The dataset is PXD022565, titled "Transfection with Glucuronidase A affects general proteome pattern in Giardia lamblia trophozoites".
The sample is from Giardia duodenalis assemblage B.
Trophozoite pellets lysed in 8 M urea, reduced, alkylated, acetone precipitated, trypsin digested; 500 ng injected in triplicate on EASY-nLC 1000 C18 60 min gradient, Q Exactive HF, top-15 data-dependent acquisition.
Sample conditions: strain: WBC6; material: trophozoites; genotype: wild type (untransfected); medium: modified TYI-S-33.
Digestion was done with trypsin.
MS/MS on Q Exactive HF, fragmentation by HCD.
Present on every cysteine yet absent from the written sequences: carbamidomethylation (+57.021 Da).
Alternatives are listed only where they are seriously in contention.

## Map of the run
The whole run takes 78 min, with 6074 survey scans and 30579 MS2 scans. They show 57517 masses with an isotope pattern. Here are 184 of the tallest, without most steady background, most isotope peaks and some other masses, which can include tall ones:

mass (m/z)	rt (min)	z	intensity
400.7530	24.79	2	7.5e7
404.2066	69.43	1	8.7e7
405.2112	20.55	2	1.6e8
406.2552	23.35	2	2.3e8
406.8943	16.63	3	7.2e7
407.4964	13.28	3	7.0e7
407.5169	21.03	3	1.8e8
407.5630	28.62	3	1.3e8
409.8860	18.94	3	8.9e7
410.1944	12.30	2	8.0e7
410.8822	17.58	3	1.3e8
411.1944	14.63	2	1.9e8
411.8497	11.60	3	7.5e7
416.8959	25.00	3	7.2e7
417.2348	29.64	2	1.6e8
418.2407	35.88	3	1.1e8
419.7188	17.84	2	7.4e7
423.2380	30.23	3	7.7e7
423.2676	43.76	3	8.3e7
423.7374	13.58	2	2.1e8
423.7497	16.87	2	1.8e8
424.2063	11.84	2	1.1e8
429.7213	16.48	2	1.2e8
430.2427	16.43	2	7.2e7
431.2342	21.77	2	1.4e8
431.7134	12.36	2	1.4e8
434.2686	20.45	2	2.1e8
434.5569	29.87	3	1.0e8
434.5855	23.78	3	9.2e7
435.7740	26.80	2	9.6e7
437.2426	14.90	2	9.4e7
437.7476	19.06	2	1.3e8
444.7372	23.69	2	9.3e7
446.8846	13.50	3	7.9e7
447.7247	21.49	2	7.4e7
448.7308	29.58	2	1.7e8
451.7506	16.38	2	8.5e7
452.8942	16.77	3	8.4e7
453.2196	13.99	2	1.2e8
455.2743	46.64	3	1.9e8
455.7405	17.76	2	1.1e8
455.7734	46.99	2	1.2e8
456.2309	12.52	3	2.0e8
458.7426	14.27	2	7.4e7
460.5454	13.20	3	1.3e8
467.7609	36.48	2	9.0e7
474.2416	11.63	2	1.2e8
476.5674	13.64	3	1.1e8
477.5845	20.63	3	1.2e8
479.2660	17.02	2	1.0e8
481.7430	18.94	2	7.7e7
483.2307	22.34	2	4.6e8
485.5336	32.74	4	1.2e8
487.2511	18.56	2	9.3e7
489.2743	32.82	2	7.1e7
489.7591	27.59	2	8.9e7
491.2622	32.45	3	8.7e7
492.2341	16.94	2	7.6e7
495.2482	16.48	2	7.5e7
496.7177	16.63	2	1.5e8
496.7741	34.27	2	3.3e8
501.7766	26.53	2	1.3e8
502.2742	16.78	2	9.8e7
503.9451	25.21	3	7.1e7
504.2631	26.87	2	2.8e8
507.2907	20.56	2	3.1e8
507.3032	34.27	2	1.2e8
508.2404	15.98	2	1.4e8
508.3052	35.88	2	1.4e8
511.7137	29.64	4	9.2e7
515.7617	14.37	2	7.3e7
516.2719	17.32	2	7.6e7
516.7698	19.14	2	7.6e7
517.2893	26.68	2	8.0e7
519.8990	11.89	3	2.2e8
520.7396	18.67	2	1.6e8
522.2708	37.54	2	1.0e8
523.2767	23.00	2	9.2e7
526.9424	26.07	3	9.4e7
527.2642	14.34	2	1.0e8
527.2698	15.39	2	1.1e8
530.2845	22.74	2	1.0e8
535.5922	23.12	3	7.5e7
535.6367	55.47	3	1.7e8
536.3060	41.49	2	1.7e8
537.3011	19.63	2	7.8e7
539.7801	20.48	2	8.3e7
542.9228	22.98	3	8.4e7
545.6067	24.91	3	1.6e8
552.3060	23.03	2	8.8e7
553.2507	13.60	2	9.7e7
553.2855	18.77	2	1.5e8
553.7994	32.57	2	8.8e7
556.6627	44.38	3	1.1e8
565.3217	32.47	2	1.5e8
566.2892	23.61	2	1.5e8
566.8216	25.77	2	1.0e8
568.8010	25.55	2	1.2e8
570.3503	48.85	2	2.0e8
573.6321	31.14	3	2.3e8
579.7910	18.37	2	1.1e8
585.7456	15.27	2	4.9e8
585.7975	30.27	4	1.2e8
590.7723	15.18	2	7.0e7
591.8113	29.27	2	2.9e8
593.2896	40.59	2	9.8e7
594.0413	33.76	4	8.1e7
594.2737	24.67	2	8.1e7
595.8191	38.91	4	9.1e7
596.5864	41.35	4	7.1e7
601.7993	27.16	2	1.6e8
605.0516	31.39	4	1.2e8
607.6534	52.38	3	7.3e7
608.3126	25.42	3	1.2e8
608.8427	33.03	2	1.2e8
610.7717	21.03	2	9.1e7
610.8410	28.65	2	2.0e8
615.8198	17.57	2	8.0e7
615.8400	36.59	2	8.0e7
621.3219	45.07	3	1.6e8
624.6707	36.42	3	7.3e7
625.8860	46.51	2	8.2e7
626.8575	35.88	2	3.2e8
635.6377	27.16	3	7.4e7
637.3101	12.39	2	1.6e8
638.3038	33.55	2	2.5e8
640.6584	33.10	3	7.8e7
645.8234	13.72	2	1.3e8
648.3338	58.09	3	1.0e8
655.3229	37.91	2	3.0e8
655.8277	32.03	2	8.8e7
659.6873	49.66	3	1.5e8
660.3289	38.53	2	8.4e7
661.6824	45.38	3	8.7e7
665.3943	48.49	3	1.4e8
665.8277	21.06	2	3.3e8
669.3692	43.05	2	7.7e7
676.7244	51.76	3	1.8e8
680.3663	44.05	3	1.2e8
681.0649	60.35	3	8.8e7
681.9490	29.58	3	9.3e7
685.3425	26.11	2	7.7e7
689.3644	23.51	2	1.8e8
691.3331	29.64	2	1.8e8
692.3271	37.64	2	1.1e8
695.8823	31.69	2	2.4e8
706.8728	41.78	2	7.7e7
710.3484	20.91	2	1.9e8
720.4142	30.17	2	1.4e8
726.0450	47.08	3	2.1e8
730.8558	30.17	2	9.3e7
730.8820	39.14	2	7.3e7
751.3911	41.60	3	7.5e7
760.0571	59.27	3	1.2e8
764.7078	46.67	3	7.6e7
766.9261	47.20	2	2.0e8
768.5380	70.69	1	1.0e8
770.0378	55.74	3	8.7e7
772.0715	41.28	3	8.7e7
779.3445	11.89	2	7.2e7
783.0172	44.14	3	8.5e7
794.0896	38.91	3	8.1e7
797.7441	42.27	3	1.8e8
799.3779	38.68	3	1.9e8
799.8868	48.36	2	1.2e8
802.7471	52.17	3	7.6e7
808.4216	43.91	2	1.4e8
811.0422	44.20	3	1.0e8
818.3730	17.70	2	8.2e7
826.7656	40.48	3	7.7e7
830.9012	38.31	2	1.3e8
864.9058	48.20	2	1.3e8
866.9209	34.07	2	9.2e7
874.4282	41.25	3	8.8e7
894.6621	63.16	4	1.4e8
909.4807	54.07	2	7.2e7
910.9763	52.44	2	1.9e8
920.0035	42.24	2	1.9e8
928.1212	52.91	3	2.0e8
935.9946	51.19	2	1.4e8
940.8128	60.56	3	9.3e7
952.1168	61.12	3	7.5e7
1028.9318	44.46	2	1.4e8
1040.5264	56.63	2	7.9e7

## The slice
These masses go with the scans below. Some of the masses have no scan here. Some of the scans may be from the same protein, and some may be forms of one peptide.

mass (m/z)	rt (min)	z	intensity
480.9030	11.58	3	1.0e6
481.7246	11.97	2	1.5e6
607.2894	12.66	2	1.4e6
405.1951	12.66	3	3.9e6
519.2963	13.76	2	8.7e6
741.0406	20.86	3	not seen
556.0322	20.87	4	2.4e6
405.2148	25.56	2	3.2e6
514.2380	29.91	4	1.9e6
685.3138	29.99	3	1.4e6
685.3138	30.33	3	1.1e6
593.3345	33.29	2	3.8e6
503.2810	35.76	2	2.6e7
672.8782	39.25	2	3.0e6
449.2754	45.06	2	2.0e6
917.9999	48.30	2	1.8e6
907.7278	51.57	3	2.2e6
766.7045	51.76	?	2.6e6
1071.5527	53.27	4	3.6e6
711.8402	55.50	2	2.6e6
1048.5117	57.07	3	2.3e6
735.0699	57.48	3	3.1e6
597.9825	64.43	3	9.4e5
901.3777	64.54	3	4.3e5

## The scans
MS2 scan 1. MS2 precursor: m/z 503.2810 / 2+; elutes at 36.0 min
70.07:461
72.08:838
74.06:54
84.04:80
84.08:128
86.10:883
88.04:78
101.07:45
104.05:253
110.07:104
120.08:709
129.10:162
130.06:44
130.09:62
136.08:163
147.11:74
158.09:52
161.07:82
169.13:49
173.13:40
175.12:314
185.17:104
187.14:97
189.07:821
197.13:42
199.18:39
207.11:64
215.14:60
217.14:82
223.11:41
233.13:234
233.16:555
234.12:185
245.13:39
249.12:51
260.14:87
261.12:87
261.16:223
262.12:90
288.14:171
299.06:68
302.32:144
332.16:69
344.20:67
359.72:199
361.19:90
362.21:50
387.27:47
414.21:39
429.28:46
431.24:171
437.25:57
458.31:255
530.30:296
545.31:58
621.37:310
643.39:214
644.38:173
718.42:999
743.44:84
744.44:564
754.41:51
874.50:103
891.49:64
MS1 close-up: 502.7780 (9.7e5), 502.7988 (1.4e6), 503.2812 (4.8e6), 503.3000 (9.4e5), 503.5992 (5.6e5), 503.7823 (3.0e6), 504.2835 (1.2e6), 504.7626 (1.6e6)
Peak labels:
718.42	y6
86.10	L/I immonium
72.08	V immonium
189.07	b2
70.07	P immonium
175.12	y1
621.37	y5
458.31	y4
104.05	M immonium
233.13	internal PY-CO
359.72	y6^2+
288.14	b3
136.08	Y immonium
260.14	a3
261.12	internal PY
161.07	a2
332.16	internal PYA
158.09	y1-NH3
169.13	internal VP-CO
387.27	y3
197.13	internal VP
Call: MGVPYAIVR
Posterior probability: 0.99

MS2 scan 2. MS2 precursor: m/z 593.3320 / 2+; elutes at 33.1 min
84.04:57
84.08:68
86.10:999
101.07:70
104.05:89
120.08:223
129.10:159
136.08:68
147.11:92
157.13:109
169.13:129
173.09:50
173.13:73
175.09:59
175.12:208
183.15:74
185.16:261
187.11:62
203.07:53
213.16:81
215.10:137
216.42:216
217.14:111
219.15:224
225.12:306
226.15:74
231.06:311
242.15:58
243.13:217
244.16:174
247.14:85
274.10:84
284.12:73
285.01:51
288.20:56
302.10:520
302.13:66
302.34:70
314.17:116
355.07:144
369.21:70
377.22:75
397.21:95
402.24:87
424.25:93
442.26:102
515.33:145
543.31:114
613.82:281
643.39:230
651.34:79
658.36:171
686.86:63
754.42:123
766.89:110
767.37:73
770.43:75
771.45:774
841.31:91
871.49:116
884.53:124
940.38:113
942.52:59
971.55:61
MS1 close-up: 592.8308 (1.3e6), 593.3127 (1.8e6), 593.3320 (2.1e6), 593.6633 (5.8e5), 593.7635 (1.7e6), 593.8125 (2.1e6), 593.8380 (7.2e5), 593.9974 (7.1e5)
Peak labels:
86.10	L/I immonium
771.45	y6
175.12	y1
658.36	y5
215.10	b2
884.53	y7
754.42	y6-NH3
397.21	b4-H2O
284.12	b3-H2O
101.07	Q immonium
302.13	b3
187.11	a2
971.55	y8
84.04	Q-NH3 immonium
Call: VDSILNLQQR
Posterior probability: 0.99
Looks chimeric with: DDAIQQLNLR (2+), giving b2 231.06, y2 288.20, b3 302.10, y3 402.24, y4 515.33, y5 643.39

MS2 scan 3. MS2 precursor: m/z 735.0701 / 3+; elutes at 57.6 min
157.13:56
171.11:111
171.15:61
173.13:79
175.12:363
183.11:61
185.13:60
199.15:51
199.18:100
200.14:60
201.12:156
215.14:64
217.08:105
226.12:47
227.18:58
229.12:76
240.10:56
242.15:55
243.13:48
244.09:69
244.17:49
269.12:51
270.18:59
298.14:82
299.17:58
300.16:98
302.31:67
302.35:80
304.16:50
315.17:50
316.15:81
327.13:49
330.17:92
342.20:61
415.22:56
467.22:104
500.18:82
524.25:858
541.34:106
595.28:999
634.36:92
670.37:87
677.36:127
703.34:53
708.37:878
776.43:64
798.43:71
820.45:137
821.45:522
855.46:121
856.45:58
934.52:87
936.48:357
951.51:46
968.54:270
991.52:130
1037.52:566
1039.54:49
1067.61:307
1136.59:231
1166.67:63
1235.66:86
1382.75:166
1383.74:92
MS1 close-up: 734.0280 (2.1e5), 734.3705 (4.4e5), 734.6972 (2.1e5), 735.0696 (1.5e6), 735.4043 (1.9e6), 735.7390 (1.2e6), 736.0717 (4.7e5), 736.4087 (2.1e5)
Peak labels:
595.28	y5
708.37	y6
524.25	y4
1037.52	y9
821.45	y7
175.12	y1
936.48	y8
1067.61	b10
968.54	b9
1136.59	y10
1382.75	b13
201.12	internal VT
855.46	b8
171.11	internal GL
541.34	b5
217.08	internal TD
467.22	y3
199.18	internal LL-CO
634.36	b12^2+
330.17	internal TDI
670.37	b6
1235.66	y11
298.14	internal VTD-H2O
316.15	internal VTD
173.13	internal VT-CO
229.12	internal DL
798.43	b7
215.14	internal LE-CO
1166.67	b11
171.15	internal VV-CO
342.20	internal DLL
183.11	b2-NH3
185.13	internal IA
200.14	b2
270.18	internal GLV
227.18	internal LL
299.17	internal QGL
157.13	internal IA-CO
415.22	internal VVTD
242.15	internal IAG
199.15	internal VV
315.17	b3
304.16	y2
243.13	internal LE
951.51	b9-NH3
Call: AKDLLEQGLVVTDIIAGYER
Posterior probability: 0.99

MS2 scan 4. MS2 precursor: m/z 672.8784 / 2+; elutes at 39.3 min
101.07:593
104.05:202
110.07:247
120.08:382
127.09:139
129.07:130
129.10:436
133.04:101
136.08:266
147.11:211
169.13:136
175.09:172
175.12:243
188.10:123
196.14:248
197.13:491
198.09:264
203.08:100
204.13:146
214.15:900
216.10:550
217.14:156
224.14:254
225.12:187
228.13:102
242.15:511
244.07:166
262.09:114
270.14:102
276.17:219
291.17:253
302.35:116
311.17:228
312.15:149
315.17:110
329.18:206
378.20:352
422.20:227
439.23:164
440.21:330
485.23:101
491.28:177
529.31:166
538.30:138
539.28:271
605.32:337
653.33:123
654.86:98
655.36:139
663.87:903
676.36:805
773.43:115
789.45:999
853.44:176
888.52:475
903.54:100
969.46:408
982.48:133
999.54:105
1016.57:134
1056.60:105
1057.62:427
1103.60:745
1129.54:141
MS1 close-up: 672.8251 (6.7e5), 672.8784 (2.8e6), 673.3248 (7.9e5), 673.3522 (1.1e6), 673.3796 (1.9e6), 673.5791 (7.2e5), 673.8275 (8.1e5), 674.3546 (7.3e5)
Peak labels:
789.45	y8
663.87	parent-H2O^2+
214.15	a2
676.36	y7
1103.60	y11
101.07	a1
216.10	internal SQ
242.15	b2
888.52	y9
129.10	y1-H2O
378.20	y4
605.32	y6
440.21	b4-NH3
539.28	b5-NH3
198.09	internal SQ-H2O
224.14	b2-H2O
291.17	y3
311.17	b3-H2O
147.11	y1
329.18	b3
225.12	b2-NH3
491.28	y5
439.23	b4-H2O
312.15	b3-NH3
204.13	y2
538.30	b5-H2O
1016.57	y10
188.10	internal SQ-CO
315.17	internal SQV
999.54	y10-NH3
228.13	internal QV
Call: QISQVIANLSSGK
Posterior probability: 0.50
Other possibilities: QLSQVIANLSSGK, probability 0.50
These differ only by I and L, which have the same mass.
From: glycine--tRNA ligase (QR46_4498, A0A132NN64)

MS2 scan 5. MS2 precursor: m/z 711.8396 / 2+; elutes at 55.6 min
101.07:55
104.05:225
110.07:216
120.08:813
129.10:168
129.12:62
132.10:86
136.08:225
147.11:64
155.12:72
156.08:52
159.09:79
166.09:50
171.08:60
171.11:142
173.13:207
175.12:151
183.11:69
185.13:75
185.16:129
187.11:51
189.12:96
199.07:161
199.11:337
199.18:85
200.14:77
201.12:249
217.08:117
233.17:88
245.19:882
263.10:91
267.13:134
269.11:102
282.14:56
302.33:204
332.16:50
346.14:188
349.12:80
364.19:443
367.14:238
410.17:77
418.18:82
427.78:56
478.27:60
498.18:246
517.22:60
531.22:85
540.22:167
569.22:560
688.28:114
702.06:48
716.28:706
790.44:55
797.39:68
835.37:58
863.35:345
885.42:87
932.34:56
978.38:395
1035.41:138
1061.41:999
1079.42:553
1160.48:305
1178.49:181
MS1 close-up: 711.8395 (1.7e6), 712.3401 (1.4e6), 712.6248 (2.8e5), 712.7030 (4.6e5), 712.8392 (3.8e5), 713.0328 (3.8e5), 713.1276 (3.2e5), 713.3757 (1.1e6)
Peak labels:
1061.41	b9-H2O
245.19	y2
120.08	F immonium
716.28	b6
569.22	b5
1079.42	b9
978.38	b8
863.35	b7
1160.48	b10-H2O
201.12	internal TV
498.18	b4
367.14	b3
104.05	M immonium
110.07	H immonium
173.13	internal TV-CO
1178.49	b10
540.22	b9^2+
199.07	internal DT-H2O
217.08	internal DT
688.28	a6
269.11	internal HM
263.10	internal FD
132.10	y1
531.22	b9-H2O^2+
349.12	b3-H2O
410.17	internal FFD
183.11	internal TV-H2O
Call: NDHMAFFDTVIL
Posterior probability: 0.99

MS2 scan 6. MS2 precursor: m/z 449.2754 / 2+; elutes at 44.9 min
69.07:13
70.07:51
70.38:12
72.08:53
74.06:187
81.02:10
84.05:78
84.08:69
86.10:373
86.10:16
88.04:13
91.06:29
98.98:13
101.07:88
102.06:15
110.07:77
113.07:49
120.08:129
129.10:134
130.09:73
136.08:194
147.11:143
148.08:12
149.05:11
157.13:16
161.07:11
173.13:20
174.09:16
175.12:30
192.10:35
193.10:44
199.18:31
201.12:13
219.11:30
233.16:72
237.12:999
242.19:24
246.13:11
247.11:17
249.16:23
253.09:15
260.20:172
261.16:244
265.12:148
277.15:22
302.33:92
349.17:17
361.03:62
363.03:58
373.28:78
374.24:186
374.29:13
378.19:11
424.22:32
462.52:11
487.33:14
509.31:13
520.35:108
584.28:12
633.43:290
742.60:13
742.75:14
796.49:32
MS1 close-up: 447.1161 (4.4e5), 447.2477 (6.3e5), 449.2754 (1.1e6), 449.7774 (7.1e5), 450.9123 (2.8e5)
Peak labels:
237.12	a2
86.10	L/I immonium
633.43	y5
261.16	internal LF
136.08	Y immonium
74.06	a1
374.24	internal LFL
260.20	y2
265.12	b2
147.11	y1
129.10	y1-H2O
120.08	F immonium
520.35	y4
373.28	y3
130.09	y1-NH3
233.16	internal LF-CO
84.08	K-NH3 immonium
796.49	y6
424.22	internal YLF
242.19	y2-H2O
249.16	internal YL-CO
277.15	internal YL
247.11	b2-H2O
487.33	internal LFLL
Call: TYLFLLK
Posterior probability: 0.99
From: glycine--tRNA ligase (QR46_4498, A0A132NN64)

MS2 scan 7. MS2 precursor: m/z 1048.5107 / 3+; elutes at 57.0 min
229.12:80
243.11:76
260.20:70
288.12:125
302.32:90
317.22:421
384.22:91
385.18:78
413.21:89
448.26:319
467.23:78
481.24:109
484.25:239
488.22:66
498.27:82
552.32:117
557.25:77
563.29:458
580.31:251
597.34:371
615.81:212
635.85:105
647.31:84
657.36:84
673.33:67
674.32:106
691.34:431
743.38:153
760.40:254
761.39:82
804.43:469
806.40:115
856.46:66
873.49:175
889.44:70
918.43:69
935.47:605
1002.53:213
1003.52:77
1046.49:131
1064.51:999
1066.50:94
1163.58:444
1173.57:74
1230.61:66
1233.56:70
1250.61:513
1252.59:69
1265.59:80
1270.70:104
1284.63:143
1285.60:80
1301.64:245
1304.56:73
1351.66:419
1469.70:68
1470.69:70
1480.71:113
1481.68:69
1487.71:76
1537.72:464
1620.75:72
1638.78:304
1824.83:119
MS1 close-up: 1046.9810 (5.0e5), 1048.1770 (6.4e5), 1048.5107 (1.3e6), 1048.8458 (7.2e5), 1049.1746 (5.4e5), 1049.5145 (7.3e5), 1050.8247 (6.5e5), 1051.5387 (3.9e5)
Peak labels:
1064.51	y9
935.47	y8
1250.61	y11
804.43	y7
1537.72	y14
563.29	y5
1163.58	y10
691.34	y6
317.22	y3
1351.66	y12
597.34	b6
448.26	y4
1638.78	y15
760.40	b7
580.31	b6-NH3
1301.64	b13
1002.53	b9
873.49	b8
743.38	b7-NH3
1284.63	b13-NH3
1046.49	y9-H2O
288.12	internal TGE
1480.71	y13
481.24	b5-NH3
674.32	y6-NH3
384.22	b4
413.21	internal AQNV
498.27	b5
229.12	internal VE
385.18	internal AAQN
243.11	internal QN
1620.75	y15-H2O
260.20	y2
673.33	y6-H2O
1230.61	b12
856.46	b8-NH3
488.22	internal MLQD
Call: IAAQNVYLEGNGAW(+15.99)TGETSVEMLQDMGLK at M+2
Posterior probability: 0.90

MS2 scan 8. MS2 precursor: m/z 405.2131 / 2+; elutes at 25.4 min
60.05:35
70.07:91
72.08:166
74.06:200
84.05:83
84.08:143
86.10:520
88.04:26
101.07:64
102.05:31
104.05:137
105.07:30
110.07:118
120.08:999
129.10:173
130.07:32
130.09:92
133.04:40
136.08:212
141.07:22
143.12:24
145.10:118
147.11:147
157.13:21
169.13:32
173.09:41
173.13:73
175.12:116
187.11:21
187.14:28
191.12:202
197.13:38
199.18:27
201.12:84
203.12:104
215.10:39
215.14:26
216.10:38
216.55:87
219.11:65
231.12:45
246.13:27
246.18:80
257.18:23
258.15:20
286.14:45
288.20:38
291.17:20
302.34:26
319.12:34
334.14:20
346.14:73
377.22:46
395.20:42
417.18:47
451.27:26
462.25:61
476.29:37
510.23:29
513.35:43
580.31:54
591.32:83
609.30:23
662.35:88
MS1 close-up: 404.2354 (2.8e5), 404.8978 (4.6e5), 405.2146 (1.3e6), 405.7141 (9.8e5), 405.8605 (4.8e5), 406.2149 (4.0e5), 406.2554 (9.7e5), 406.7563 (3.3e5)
Peak labels:
120.08	F immonium
191.12	a2
129.10	y1-H2O
72.08	V immonium
147.11	y1
84.08	K-NH3 immonium
104.05	M immonium
130.09	y1-NH3
662.35	y6
591.32	y5
246.18	y2
346.14	internal DVM
219.11	b2
417.18	internal ADVM
377.22	y3
286.14	internal ADV
476.29	y4
88.04	D immonium
334.14	b3
Call: FADVMVK
Posterior probability: 0.99
From: glycine--tRNA ligase (QR46_4498, A0A132NN64)

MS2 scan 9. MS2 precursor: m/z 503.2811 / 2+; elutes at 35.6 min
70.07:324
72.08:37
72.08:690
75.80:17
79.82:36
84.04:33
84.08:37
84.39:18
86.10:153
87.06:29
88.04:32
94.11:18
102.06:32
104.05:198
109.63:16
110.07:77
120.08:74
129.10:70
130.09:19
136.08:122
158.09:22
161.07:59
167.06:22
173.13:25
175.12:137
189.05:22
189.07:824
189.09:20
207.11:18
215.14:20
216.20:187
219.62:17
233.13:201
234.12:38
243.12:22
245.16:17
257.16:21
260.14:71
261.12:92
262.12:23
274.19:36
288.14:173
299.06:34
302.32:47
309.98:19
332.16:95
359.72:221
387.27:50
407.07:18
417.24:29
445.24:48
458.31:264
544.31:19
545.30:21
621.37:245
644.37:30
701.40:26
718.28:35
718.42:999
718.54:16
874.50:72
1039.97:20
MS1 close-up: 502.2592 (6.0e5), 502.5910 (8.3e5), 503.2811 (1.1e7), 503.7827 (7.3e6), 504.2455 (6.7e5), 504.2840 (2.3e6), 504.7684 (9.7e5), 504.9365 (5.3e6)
The same precursor as scan 1 and at about the same time. Recurring here: scan 1's b2, b3, y1, y3, y4, y5, y6 and y6^2+.
Peak labels:
718.42	y6
189.07	b2
72.08	V immonium
70.07	P immonium
458.31	y4
621.37	y5
359.72	y6^2+
233.13	internal PY-CO
104.05	M immonium
288.14	b3
86.10	L/I immonium
175.12	y1
136.08	Y immonium
332.16	internal PYA
261.12	internal PY
260.14	a3
161.07	a2
387.27	y3
445.24	internal PYAI
274.19	y2
701.40	y6-NH3
158.09	y1-NH3
257.16	y2-NH3
544.31	internal PYAIV
Call: MGVPYAIVR
Posterior probability: 0.99

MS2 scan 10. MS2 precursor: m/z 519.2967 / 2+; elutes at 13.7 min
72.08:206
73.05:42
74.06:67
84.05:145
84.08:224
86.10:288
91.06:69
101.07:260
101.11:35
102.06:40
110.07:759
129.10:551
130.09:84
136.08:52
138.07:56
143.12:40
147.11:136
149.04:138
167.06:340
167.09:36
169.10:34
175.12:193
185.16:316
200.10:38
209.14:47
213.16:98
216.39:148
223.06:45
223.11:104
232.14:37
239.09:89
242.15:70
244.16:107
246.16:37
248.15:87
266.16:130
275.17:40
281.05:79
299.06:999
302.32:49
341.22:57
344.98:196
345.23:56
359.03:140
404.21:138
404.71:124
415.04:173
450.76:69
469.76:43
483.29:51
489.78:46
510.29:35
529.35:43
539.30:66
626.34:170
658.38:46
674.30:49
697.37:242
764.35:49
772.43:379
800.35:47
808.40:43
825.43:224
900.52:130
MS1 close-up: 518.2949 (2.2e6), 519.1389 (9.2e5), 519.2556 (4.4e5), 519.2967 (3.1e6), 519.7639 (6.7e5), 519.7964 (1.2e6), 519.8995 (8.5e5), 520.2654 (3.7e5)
Peak labels:
110.07	H immonium
185.16	a2
86.10	L/I immonium
101.07	Q immonium
697.37	y7
825.43	y8
72.08	V immonium
175.12	y1
626.34	y6
84.05	Q-NH3 immonium
404.21	y8-H2O^2+
404.71	y8-NH3^2+
213.16	b2
539.30	y5
341.22	b3
345.23	y3
469.76	y9^2+
808.40	y8-NH3
246.16	y2
510.29	parent-H2O^2+
Call: VLQASGHVAR
Posterior probability: 0.99
From: glycine--tRNA ligase (QR46_4498, A0A132NN64)

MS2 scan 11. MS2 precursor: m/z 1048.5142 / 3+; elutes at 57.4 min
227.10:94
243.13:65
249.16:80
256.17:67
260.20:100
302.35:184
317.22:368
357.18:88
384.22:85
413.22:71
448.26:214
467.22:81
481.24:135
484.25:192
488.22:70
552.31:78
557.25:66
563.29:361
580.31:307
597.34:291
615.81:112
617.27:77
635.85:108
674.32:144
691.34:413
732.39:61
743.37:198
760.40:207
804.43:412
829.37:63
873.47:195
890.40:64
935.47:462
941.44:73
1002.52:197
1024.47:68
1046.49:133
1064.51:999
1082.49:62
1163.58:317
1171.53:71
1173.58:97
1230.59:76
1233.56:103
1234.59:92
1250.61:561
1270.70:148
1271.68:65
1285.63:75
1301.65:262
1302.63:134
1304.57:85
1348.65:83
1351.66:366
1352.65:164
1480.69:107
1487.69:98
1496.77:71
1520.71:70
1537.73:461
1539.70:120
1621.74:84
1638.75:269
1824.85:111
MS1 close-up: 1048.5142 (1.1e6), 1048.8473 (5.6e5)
Peak labels:
1064.51	y9
1250.61	y11
935.47	y8
1537.73	y14
691.34	y6
804.43	y7
317.22	y3
1351.66	y12
563.29	y5
1163.58	y10
580.31	b6-NH3
597.34	b6
1638.75	y15
1301.65	b13
448.26	y4
760.40	b7
743.37	b7-NH3
1002.52	b9
873.47	b8
674.32	y6-NH3
481.24	b5-NH3
1046.49	y9-H2O
1480.69	y13
260.20	y2
1173.58	b11
357.18	internal LQD
384.22	b4
1621.74	y15-NH3
1230.59	b12
1520.71	y14-NH3
488.22	internal MLQD
256.17	b3
243.13	internal LE
Call: IAAQNVYLEGNGAW(+15.99)TGETSVEMLQDMGLK at M+2
Posterior probability: 0.90

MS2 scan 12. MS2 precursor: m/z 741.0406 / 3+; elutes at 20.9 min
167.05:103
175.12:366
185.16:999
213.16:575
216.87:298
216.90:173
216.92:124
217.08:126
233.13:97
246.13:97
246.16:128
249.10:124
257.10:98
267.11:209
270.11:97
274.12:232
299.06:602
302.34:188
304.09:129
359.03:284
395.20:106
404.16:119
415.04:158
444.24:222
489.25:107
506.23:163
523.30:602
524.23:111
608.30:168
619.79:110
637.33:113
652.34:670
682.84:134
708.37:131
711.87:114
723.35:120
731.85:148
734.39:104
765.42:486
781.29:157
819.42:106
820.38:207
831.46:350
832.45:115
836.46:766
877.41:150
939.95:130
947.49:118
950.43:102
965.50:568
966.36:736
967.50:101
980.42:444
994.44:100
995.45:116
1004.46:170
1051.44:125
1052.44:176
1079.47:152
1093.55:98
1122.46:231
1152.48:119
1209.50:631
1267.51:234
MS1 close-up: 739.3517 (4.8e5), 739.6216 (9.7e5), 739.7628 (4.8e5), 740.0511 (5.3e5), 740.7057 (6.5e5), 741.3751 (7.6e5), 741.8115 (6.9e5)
Peak labels:
185.16	a2
836.46	y7
652.34	y5
523.30	y4
213.16	b2
965.50	y8
765.42	y6
608.30	b5
939.95	y15^2+
947.49	y8-H2O
619.79	b10-NH3^2+
395.20	internal HEK
1093.55	y9
Call: VLEHEKYNNQEALEGYRK at M+1
Posterior probability: 0.99

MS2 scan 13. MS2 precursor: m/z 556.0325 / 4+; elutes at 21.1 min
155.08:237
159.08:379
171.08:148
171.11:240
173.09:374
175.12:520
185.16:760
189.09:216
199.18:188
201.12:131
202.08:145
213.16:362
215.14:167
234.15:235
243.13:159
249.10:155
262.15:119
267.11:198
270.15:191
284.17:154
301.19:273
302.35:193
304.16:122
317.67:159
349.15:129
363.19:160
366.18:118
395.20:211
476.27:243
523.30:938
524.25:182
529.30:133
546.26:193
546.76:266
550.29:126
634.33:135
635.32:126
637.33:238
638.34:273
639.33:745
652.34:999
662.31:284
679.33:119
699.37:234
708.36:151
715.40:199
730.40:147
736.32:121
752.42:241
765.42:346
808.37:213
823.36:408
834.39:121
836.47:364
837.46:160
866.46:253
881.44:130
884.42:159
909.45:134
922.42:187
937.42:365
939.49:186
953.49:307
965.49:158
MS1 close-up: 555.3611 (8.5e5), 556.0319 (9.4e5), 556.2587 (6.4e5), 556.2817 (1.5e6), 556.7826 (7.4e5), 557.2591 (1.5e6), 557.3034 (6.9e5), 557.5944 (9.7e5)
Peak labels:
652.34	y5
523.30	y4
185.16	a2
213.16	b2
765.42	y6
395.20	internal HEK
524.25	internal EHEK
317.67	y5-H2O^2+
634.33	y5-H2O
635.32	y5-NH3
262.15	y4^2+
Call: VLEHEKYNNQEALEGYRK at M+1
Posterior probability: 0.90

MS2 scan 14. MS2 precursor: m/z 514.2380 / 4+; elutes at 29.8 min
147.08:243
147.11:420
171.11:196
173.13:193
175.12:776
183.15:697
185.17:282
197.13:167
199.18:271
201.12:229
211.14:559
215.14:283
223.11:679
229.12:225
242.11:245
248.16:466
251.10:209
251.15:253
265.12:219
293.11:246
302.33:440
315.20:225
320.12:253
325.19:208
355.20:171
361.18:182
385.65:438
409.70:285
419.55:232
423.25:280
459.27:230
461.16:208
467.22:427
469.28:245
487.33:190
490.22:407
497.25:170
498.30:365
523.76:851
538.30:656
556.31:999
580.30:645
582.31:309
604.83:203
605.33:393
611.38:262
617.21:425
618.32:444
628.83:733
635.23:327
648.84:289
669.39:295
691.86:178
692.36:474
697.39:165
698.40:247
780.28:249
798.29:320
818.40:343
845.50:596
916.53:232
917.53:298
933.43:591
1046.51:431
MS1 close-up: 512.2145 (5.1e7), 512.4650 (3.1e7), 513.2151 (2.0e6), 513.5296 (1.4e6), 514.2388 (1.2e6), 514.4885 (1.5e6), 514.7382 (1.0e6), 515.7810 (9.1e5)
Peak labels:
523.76	y9^2+
175.12	y1
628.83	y11^2+
580.30	y10^2+
933.43	y8
618.32	y5
1046.51	y9
467.22	y8^2+
617.21	b5-H2O
490.22	y4
818.40	y7
635.23	b5
798.29	b6
409.70	y7^2+
780.28	b6-H2O
419.55	y11^3+
461.16	b3
361.18	y3
Call: CYHSSYPLLDAEKEADR
Posterior probability: 0.99
Looks chimeric with: KVSPGSISSYEAPHIHITK (4+), giving y1 147.11, y2 248.16, b3 315.20, b5 469.28, y4 498.30, b6 556.31, y5 611.38, b7 669.39, y7 845.50, y8 916.53

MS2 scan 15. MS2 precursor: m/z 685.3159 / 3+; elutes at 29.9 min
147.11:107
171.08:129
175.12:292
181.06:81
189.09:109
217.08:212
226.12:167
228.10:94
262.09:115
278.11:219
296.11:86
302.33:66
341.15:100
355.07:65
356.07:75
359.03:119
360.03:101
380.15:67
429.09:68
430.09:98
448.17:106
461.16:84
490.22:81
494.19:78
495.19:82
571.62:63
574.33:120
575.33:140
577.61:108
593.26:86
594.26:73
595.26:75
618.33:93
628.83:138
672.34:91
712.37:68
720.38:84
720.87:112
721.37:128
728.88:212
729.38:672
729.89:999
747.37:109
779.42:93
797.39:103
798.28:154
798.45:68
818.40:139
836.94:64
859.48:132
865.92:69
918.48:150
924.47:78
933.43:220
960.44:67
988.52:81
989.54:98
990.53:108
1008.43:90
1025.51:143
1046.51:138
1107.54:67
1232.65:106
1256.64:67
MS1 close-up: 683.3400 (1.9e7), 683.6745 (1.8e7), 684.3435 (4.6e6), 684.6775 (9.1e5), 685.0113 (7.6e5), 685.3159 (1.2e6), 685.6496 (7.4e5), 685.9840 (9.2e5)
Same neutral mass as scan 14, in a different charge state and at about the same time. Recurring here: scan 14's b3, y1, y4, y5, y7, y8, y9 and y11^2+.
Peak labels:
175.12	y1
933.43	y8
818.40	y7
1046.51	y9
628.83	y11^2+
747.37	y6
577.61	y15^3+
448.17	b7^2+
797.39	y14^2+
618.33	y5
1008.43	b8
296.11	a2
461.16	b3
490.22	y4
865.92	y15^2+
1256.64	y11
Call: CYHSSYPLLDAEKEADR
Posterior probability: 0.99

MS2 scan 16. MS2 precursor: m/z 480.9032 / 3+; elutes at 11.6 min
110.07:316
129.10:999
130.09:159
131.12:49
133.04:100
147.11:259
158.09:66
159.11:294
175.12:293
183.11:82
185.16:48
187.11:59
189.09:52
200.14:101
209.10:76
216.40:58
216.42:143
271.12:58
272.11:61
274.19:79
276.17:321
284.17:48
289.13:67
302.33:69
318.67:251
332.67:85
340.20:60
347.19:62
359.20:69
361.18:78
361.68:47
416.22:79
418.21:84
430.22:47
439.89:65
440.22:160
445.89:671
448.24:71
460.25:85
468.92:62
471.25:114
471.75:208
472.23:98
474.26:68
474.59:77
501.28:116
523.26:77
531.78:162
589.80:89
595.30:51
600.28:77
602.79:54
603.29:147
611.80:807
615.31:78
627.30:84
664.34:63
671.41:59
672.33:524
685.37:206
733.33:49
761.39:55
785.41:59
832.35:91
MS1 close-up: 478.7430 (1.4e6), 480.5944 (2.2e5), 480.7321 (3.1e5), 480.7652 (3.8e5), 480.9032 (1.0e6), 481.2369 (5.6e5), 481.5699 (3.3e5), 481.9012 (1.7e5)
Peak labels:
175.12	y1
603.29	b5
472.23	b4
158.09	y1-NH3
Call: KVEDMQTDYRR
Posterior probability: 0.40
Other possibilities: AAMRAYTSEERR, probability 0.10
More than one sequence is compatible with the scan.

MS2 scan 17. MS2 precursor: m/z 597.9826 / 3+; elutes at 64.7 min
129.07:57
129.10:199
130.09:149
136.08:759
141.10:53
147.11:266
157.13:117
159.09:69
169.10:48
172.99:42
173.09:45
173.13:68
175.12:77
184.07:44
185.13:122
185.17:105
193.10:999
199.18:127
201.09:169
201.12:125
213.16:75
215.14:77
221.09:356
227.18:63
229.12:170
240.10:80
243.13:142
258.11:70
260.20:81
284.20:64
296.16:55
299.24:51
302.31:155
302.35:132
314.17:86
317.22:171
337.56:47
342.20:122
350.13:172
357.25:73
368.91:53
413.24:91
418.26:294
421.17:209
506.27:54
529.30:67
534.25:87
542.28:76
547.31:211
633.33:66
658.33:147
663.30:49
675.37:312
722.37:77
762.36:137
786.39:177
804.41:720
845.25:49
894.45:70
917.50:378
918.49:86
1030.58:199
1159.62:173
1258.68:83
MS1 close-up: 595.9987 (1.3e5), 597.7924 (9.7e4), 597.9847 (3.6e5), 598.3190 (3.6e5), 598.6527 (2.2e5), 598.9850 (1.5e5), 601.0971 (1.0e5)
Peak labels:
193.10	a2
136.08	Y immonium
804.41	y7
917.50	y8
221.09	b2
675.37	y6
418.26	y4
147.11	y1
547.31	y5
421.17	b4
1030.58	y9
129.10	y1-H2O
786.39	y7-H2O
1159.62	y10
350.13	b3
317.22	y3
229.12	internal VE
201.09	internal EA
130.09	y1-NH3
658.33	y6-NH3
243.13	internal EL
762.36	b7
199.18	internal LL-CO
201.12	y4-NH3^2+
185.13	internal AI
342.20	internal IVE
157.13	internal AI-CO
185.17	internal IV-CO
413.24	internal EAIV
534.25	b5
314.17	internal EAI
1258.68	y11
260.20	y2
240.10	internal EQ-H2O
215.14	internal EL-CO
213.16	internal IV
258.11	internal EQ
529.30	y5-H2O
633.33	b6
284.20	internal AIV
227.18	internal LL
296.16	internal EAI-H2O
173.09	internal EA-CO
Call: GYEAIVELLEQETGIK
Posterior probability: 0.99

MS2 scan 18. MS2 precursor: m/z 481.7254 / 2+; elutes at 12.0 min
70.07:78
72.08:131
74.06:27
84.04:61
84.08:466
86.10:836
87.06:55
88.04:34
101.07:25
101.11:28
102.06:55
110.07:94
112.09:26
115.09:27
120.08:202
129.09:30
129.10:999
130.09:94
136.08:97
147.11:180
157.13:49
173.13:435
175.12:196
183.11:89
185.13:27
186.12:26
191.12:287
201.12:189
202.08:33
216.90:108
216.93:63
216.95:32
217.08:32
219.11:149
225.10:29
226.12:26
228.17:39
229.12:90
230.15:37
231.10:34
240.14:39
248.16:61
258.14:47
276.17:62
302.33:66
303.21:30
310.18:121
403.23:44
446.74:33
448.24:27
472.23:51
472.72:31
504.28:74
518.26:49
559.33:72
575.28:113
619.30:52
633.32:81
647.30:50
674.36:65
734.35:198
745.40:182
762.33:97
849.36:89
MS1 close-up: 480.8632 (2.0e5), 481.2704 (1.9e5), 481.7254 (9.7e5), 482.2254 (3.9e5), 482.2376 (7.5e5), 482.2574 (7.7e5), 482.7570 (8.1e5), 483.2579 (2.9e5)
Peak labels:
129.10	y1-H2O
86.10	L/I immonium
84.08	K-NH3 immonium
173.13	a2
201.12	b2
147.11	y1
762.33	y6
130.09	y1-NH3
183.11	b2-H2O
84.04	E-H2O immonium
102.06	E immonium
647.30	y5
518.26	y4
258.14	y2-NH3
403.23	y3
88.04	D immonium
472.72	parent-H2O^2+
101.11	K immonium
101.07	Q immonium
Call: SLDEDQQK
Posterior probability: 0.98
From: glycine--tRNA ligase (QR46_4498, A0A132NN64)

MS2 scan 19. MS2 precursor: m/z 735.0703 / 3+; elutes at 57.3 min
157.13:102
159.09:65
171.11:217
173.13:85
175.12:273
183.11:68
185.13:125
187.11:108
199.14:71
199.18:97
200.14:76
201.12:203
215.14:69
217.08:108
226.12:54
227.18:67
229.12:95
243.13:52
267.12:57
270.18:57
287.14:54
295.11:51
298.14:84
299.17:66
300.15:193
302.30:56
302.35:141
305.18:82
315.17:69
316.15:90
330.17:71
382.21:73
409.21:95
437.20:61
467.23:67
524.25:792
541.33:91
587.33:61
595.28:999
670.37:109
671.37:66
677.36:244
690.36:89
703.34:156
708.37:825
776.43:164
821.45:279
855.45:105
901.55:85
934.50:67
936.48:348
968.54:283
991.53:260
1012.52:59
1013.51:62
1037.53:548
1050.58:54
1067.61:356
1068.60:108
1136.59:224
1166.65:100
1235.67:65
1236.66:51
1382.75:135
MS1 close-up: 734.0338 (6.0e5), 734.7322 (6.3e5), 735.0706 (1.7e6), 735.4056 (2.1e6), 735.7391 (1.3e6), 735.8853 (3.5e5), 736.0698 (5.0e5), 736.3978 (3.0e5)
The same precursor as scan 3 and at about the same time. Shared peaks include scan 3's y4, y5, y6, y7, y8, y9, y10 and y11.
Peak labels:
595.28	y5
708.37	y6
524.25	y4
1037.53	y9
1067.61	b10
936.48	y8
968.54	b9
821.45	y7
175.12	y1
1136.59	y10
201.12	internal VT
1382.75	b13
185.13	internal IA
670.37	b6
217.08	internal TD
855.45	b8
157.13	internal IA-CO
199.18	internal LL-CO
229.12	internal DL
541.33	b5
316.15	internal VTD
690.36	y6-H2O
173.13	internal VT-CO
298.14	y5^2+
200.14	b2
330.17	internal TDI
199.14	internal VV
215.14	internal LE-CO
315.17	b3
183.11	b2-NH3
227.18	internal LL
467.23	y3
299.17	internal QGL
1235.67	y11
270.18	internal GLV
287.14	y2-NH3
1050.58	b10-NH3
243.13	internal LE
Call: AKDLLEQGLVVTDIIAGYER
Posterior probability: 0.99
Looks chimeric with: GIEITTGALGQGIGSAVGMALASK (3+), giving b2 171.11, b3 300.15, y3 305.18, y7 677.36, y8 776.43, y10 934.50, y11 991.53

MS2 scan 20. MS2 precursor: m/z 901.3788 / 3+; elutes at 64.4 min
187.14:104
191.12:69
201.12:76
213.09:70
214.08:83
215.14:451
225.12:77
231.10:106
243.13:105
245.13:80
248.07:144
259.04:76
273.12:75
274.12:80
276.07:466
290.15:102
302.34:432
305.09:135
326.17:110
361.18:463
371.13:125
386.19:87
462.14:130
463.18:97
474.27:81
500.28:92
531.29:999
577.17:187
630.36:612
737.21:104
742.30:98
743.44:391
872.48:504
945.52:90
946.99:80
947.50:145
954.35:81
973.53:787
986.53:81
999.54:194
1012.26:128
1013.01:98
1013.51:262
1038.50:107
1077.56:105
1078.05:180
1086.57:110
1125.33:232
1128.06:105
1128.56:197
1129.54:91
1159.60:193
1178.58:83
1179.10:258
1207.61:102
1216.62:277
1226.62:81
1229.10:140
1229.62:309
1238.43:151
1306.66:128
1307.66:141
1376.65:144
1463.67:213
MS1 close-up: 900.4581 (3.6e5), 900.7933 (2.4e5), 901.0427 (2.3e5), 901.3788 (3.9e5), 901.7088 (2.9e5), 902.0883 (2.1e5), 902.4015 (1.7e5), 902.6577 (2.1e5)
Peak labels:
531.29	y5
973.53	y9
630.36	y6
872.48	y8
276.07	b2
361.18	y3
215.14	internal EI-CO
743.44	y7
1216.62	y11
1125.33	b8
1463.67	y13
1159.60	y10
577.17	b4
1238.43	b9
1376.65	y12
248.07	a2
305.09	internal SCG
462.14	b3
1012.26	b7
231.10	internal TE
243.13	internal EI
737.21	b5
290.15	y2
474.27	y4
274.12	internal CL
225.12	internal EI-H2O
201.12	internal LS
273.12	y2-NH3
213.09	internal TE-H2O
Call: DCWDCDCLLSCGWTEIVGIADR at M+1
Posterior probability: 0.99
From: glycine--tRNA ligase (QR46_4498, A0A132NN64)

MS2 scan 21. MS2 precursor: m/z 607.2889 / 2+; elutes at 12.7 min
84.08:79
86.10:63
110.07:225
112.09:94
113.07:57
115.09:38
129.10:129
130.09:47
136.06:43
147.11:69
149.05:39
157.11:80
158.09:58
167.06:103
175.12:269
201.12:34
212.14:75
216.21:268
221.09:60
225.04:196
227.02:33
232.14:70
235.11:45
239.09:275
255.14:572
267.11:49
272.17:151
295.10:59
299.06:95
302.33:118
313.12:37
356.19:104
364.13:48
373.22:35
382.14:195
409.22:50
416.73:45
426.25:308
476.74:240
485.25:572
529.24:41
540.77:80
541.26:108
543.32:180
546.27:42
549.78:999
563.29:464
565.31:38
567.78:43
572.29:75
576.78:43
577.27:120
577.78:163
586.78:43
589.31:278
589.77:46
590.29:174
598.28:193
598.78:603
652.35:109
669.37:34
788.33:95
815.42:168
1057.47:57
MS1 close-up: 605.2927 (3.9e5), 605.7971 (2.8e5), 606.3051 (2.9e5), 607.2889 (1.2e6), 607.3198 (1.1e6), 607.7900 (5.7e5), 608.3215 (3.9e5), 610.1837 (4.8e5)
Peak labels:
549.78	y9^2+
598.78	parent-NH3^2+
255.14	y2-NH3
485.25	y8^2+
426.25	y4
175.12	y1
476.74	y8-NH3^2+
110.07	H immonium
382.14	b3
598.28	parent-H2O^2+
815.42	y7-NH3
272.17	y2
652.35	y6-NH3
541.26	y9-NH3^2+
788.33	b6
112.09	R-NH3 immonium
157.11	y1-H2O
540.77	y9-H2O^2+
158.09	y1-NH3
409.22	y4-NH3
267.11	internal EH
364.13	b3-H2O
416.73	y7^2+
669.37	y6
Call: DEHYSRPGPR
Posterior probability: 0.99

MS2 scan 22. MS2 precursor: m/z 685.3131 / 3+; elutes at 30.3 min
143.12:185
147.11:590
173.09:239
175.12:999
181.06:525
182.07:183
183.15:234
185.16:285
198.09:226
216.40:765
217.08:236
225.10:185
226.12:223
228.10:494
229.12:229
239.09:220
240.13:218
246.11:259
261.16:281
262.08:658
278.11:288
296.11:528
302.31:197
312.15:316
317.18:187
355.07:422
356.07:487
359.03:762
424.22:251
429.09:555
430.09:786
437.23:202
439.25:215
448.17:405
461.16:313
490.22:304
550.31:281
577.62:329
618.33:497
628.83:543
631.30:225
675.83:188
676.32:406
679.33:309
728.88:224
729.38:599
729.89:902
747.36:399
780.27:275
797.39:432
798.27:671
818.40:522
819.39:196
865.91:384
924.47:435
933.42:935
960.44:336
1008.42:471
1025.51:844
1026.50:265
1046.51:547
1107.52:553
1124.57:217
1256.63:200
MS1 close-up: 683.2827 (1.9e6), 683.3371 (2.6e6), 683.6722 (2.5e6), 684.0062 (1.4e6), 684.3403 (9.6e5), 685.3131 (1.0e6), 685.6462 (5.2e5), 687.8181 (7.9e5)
The same neutral mass as scan 14, at another charge. The peaks in common include scan 14's b3, y1, y4, y5, y7, y8, y9 and y11^2+.
Peak labels:
175.12	y1
933.42	y8
1046.51	y9
628.83	y11^2+
296.11	a2
818.40	y7
618.33	y5
1008.42	b8
797.39	y14^2+
448.17	b7^2+
747.36	y6
865.91	y15^2+
577.62	y15^3+
461.16	b3
490.22	y4
780.27	b6-H2O
439.25	internal PLLD
1256.63	y11
Call: CYHSSYPLLDAEKEADR
Posterior probability: 0.99

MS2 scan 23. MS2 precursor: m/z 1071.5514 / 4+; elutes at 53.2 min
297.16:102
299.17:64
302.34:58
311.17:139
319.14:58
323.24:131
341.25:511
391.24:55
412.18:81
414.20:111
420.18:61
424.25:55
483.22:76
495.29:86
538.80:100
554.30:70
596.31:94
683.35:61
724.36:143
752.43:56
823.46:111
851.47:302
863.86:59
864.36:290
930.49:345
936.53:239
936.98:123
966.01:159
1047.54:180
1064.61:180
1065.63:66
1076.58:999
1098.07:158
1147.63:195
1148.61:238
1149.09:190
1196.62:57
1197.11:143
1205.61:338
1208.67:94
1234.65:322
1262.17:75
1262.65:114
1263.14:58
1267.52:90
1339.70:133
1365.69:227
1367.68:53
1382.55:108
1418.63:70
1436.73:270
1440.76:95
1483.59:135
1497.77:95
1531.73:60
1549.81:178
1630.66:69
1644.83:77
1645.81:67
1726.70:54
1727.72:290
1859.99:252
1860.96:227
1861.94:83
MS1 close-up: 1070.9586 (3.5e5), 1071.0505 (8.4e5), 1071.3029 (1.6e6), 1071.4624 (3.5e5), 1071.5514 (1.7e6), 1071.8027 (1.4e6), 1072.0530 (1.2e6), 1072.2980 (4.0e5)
Peak labels:
1076.58	y9
341.25	b3
930.49	y17^2+
1205.61	y22^2+
1234.65	y11
851.47	y7
1436.73	y13
1859.99	y17
936.53	b9
1148.61	y21^2+
1365.69	y12
1147.63	y10
1047.54	y19^2+
1064.61	b10
1549.81	y14
966.01	y18^2+
1098.07	y20^2+
1197.11	y22-NH3^2+
311.17	internal PNV
1339.70	b13
323.24	b3-H2O
823.46	b8
297.16	internal PAQ
538.80	y9^2+
1440.76	b14
1497.77	b15
1208.67	b12
495.29	internal PNVLA
412.18	internal PAQD
1644.83	b16
483.22	internal PAQDA
1262.17	y23^2+
299.17	internal LQG
683.35	y12^2+
319.14	internal GFN
1196.62	y22-H2O^2+
752.43	b7
424.25	internal PNVL
Call: KLVPAQDALQGSMTGFNINTTYAPNVLAMSAPQPSHELLR at M+2
Posterior probability: 0.85
Other possibilities: KLVPAQDALQGSMTGFN(+0.98)INTTYAPNVLAMSAPQPSHELLR at M+1, probability 0.10
Deamidation and a 13C precursor both add about 1 Da.

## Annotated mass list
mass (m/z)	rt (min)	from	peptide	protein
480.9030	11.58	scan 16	KVEDMQTDYRR (only a guess)	-
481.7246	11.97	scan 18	SLDEDQQK	glycine--tRNA ligase (A0A132NN64)
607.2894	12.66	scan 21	DEHYSRPGPR	-
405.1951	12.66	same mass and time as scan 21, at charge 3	DEHYSRPGPR	-
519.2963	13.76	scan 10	VLQASGHVAR	glycine--tRNA ligase (A0A132NN64)
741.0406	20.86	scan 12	VLEHEKYNNQEALEGYRK at M+1	-
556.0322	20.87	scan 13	VLEHEKYNNQEALEGYRK at M+1	-
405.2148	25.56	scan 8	FADVMVK	glycine--tRNA ligase (A0A132NN64)
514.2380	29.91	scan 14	CYHSSYPLLDAEKEADR	-
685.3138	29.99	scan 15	CYHSSYPLLDAEKEADR	-
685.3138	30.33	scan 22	CYHSSYPLLDAEKEADR	-
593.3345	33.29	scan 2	VDSILNLQQR	-
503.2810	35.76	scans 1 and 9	MGVPYAIVR	-
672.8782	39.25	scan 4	QISQVIANLSSGK (I or L uncertain)	glycine--tRNA ligase (A0A132NN64)
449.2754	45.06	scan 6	TYLFLLK	glycine--tRNA ligase (A0A132NN64)
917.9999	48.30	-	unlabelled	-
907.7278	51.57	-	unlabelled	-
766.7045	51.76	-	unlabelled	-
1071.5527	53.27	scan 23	KLVPAQDALQGSMTGFNINTTYAPNVLAMSAPQPSHELLR at M+2	-
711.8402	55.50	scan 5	NDHMAFFDTVIL	-
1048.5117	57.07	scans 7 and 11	IAAQNVYLEGNGAW(+15.99)TGETSVEMLQDMGLK at M+2	-
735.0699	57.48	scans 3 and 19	AKDLLEQGLVVTDIIAGYER	-
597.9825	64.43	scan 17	GYEAIVELLEQETGIK	-
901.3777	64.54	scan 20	DCWDCDCLLSCGWTEIVGIADR at M+1	glycine--tRNA ligase (A0A132NN64)

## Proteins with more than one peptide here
- Scans 4, 6, 8, 10, 18 and 20: 6 peptides of glycine--tRNA ligase (QR46_4498, A0A132NN64). These scans cover residues 70-86, 114-121, 298-304, 328-349 and 590-602 of its 621 residues.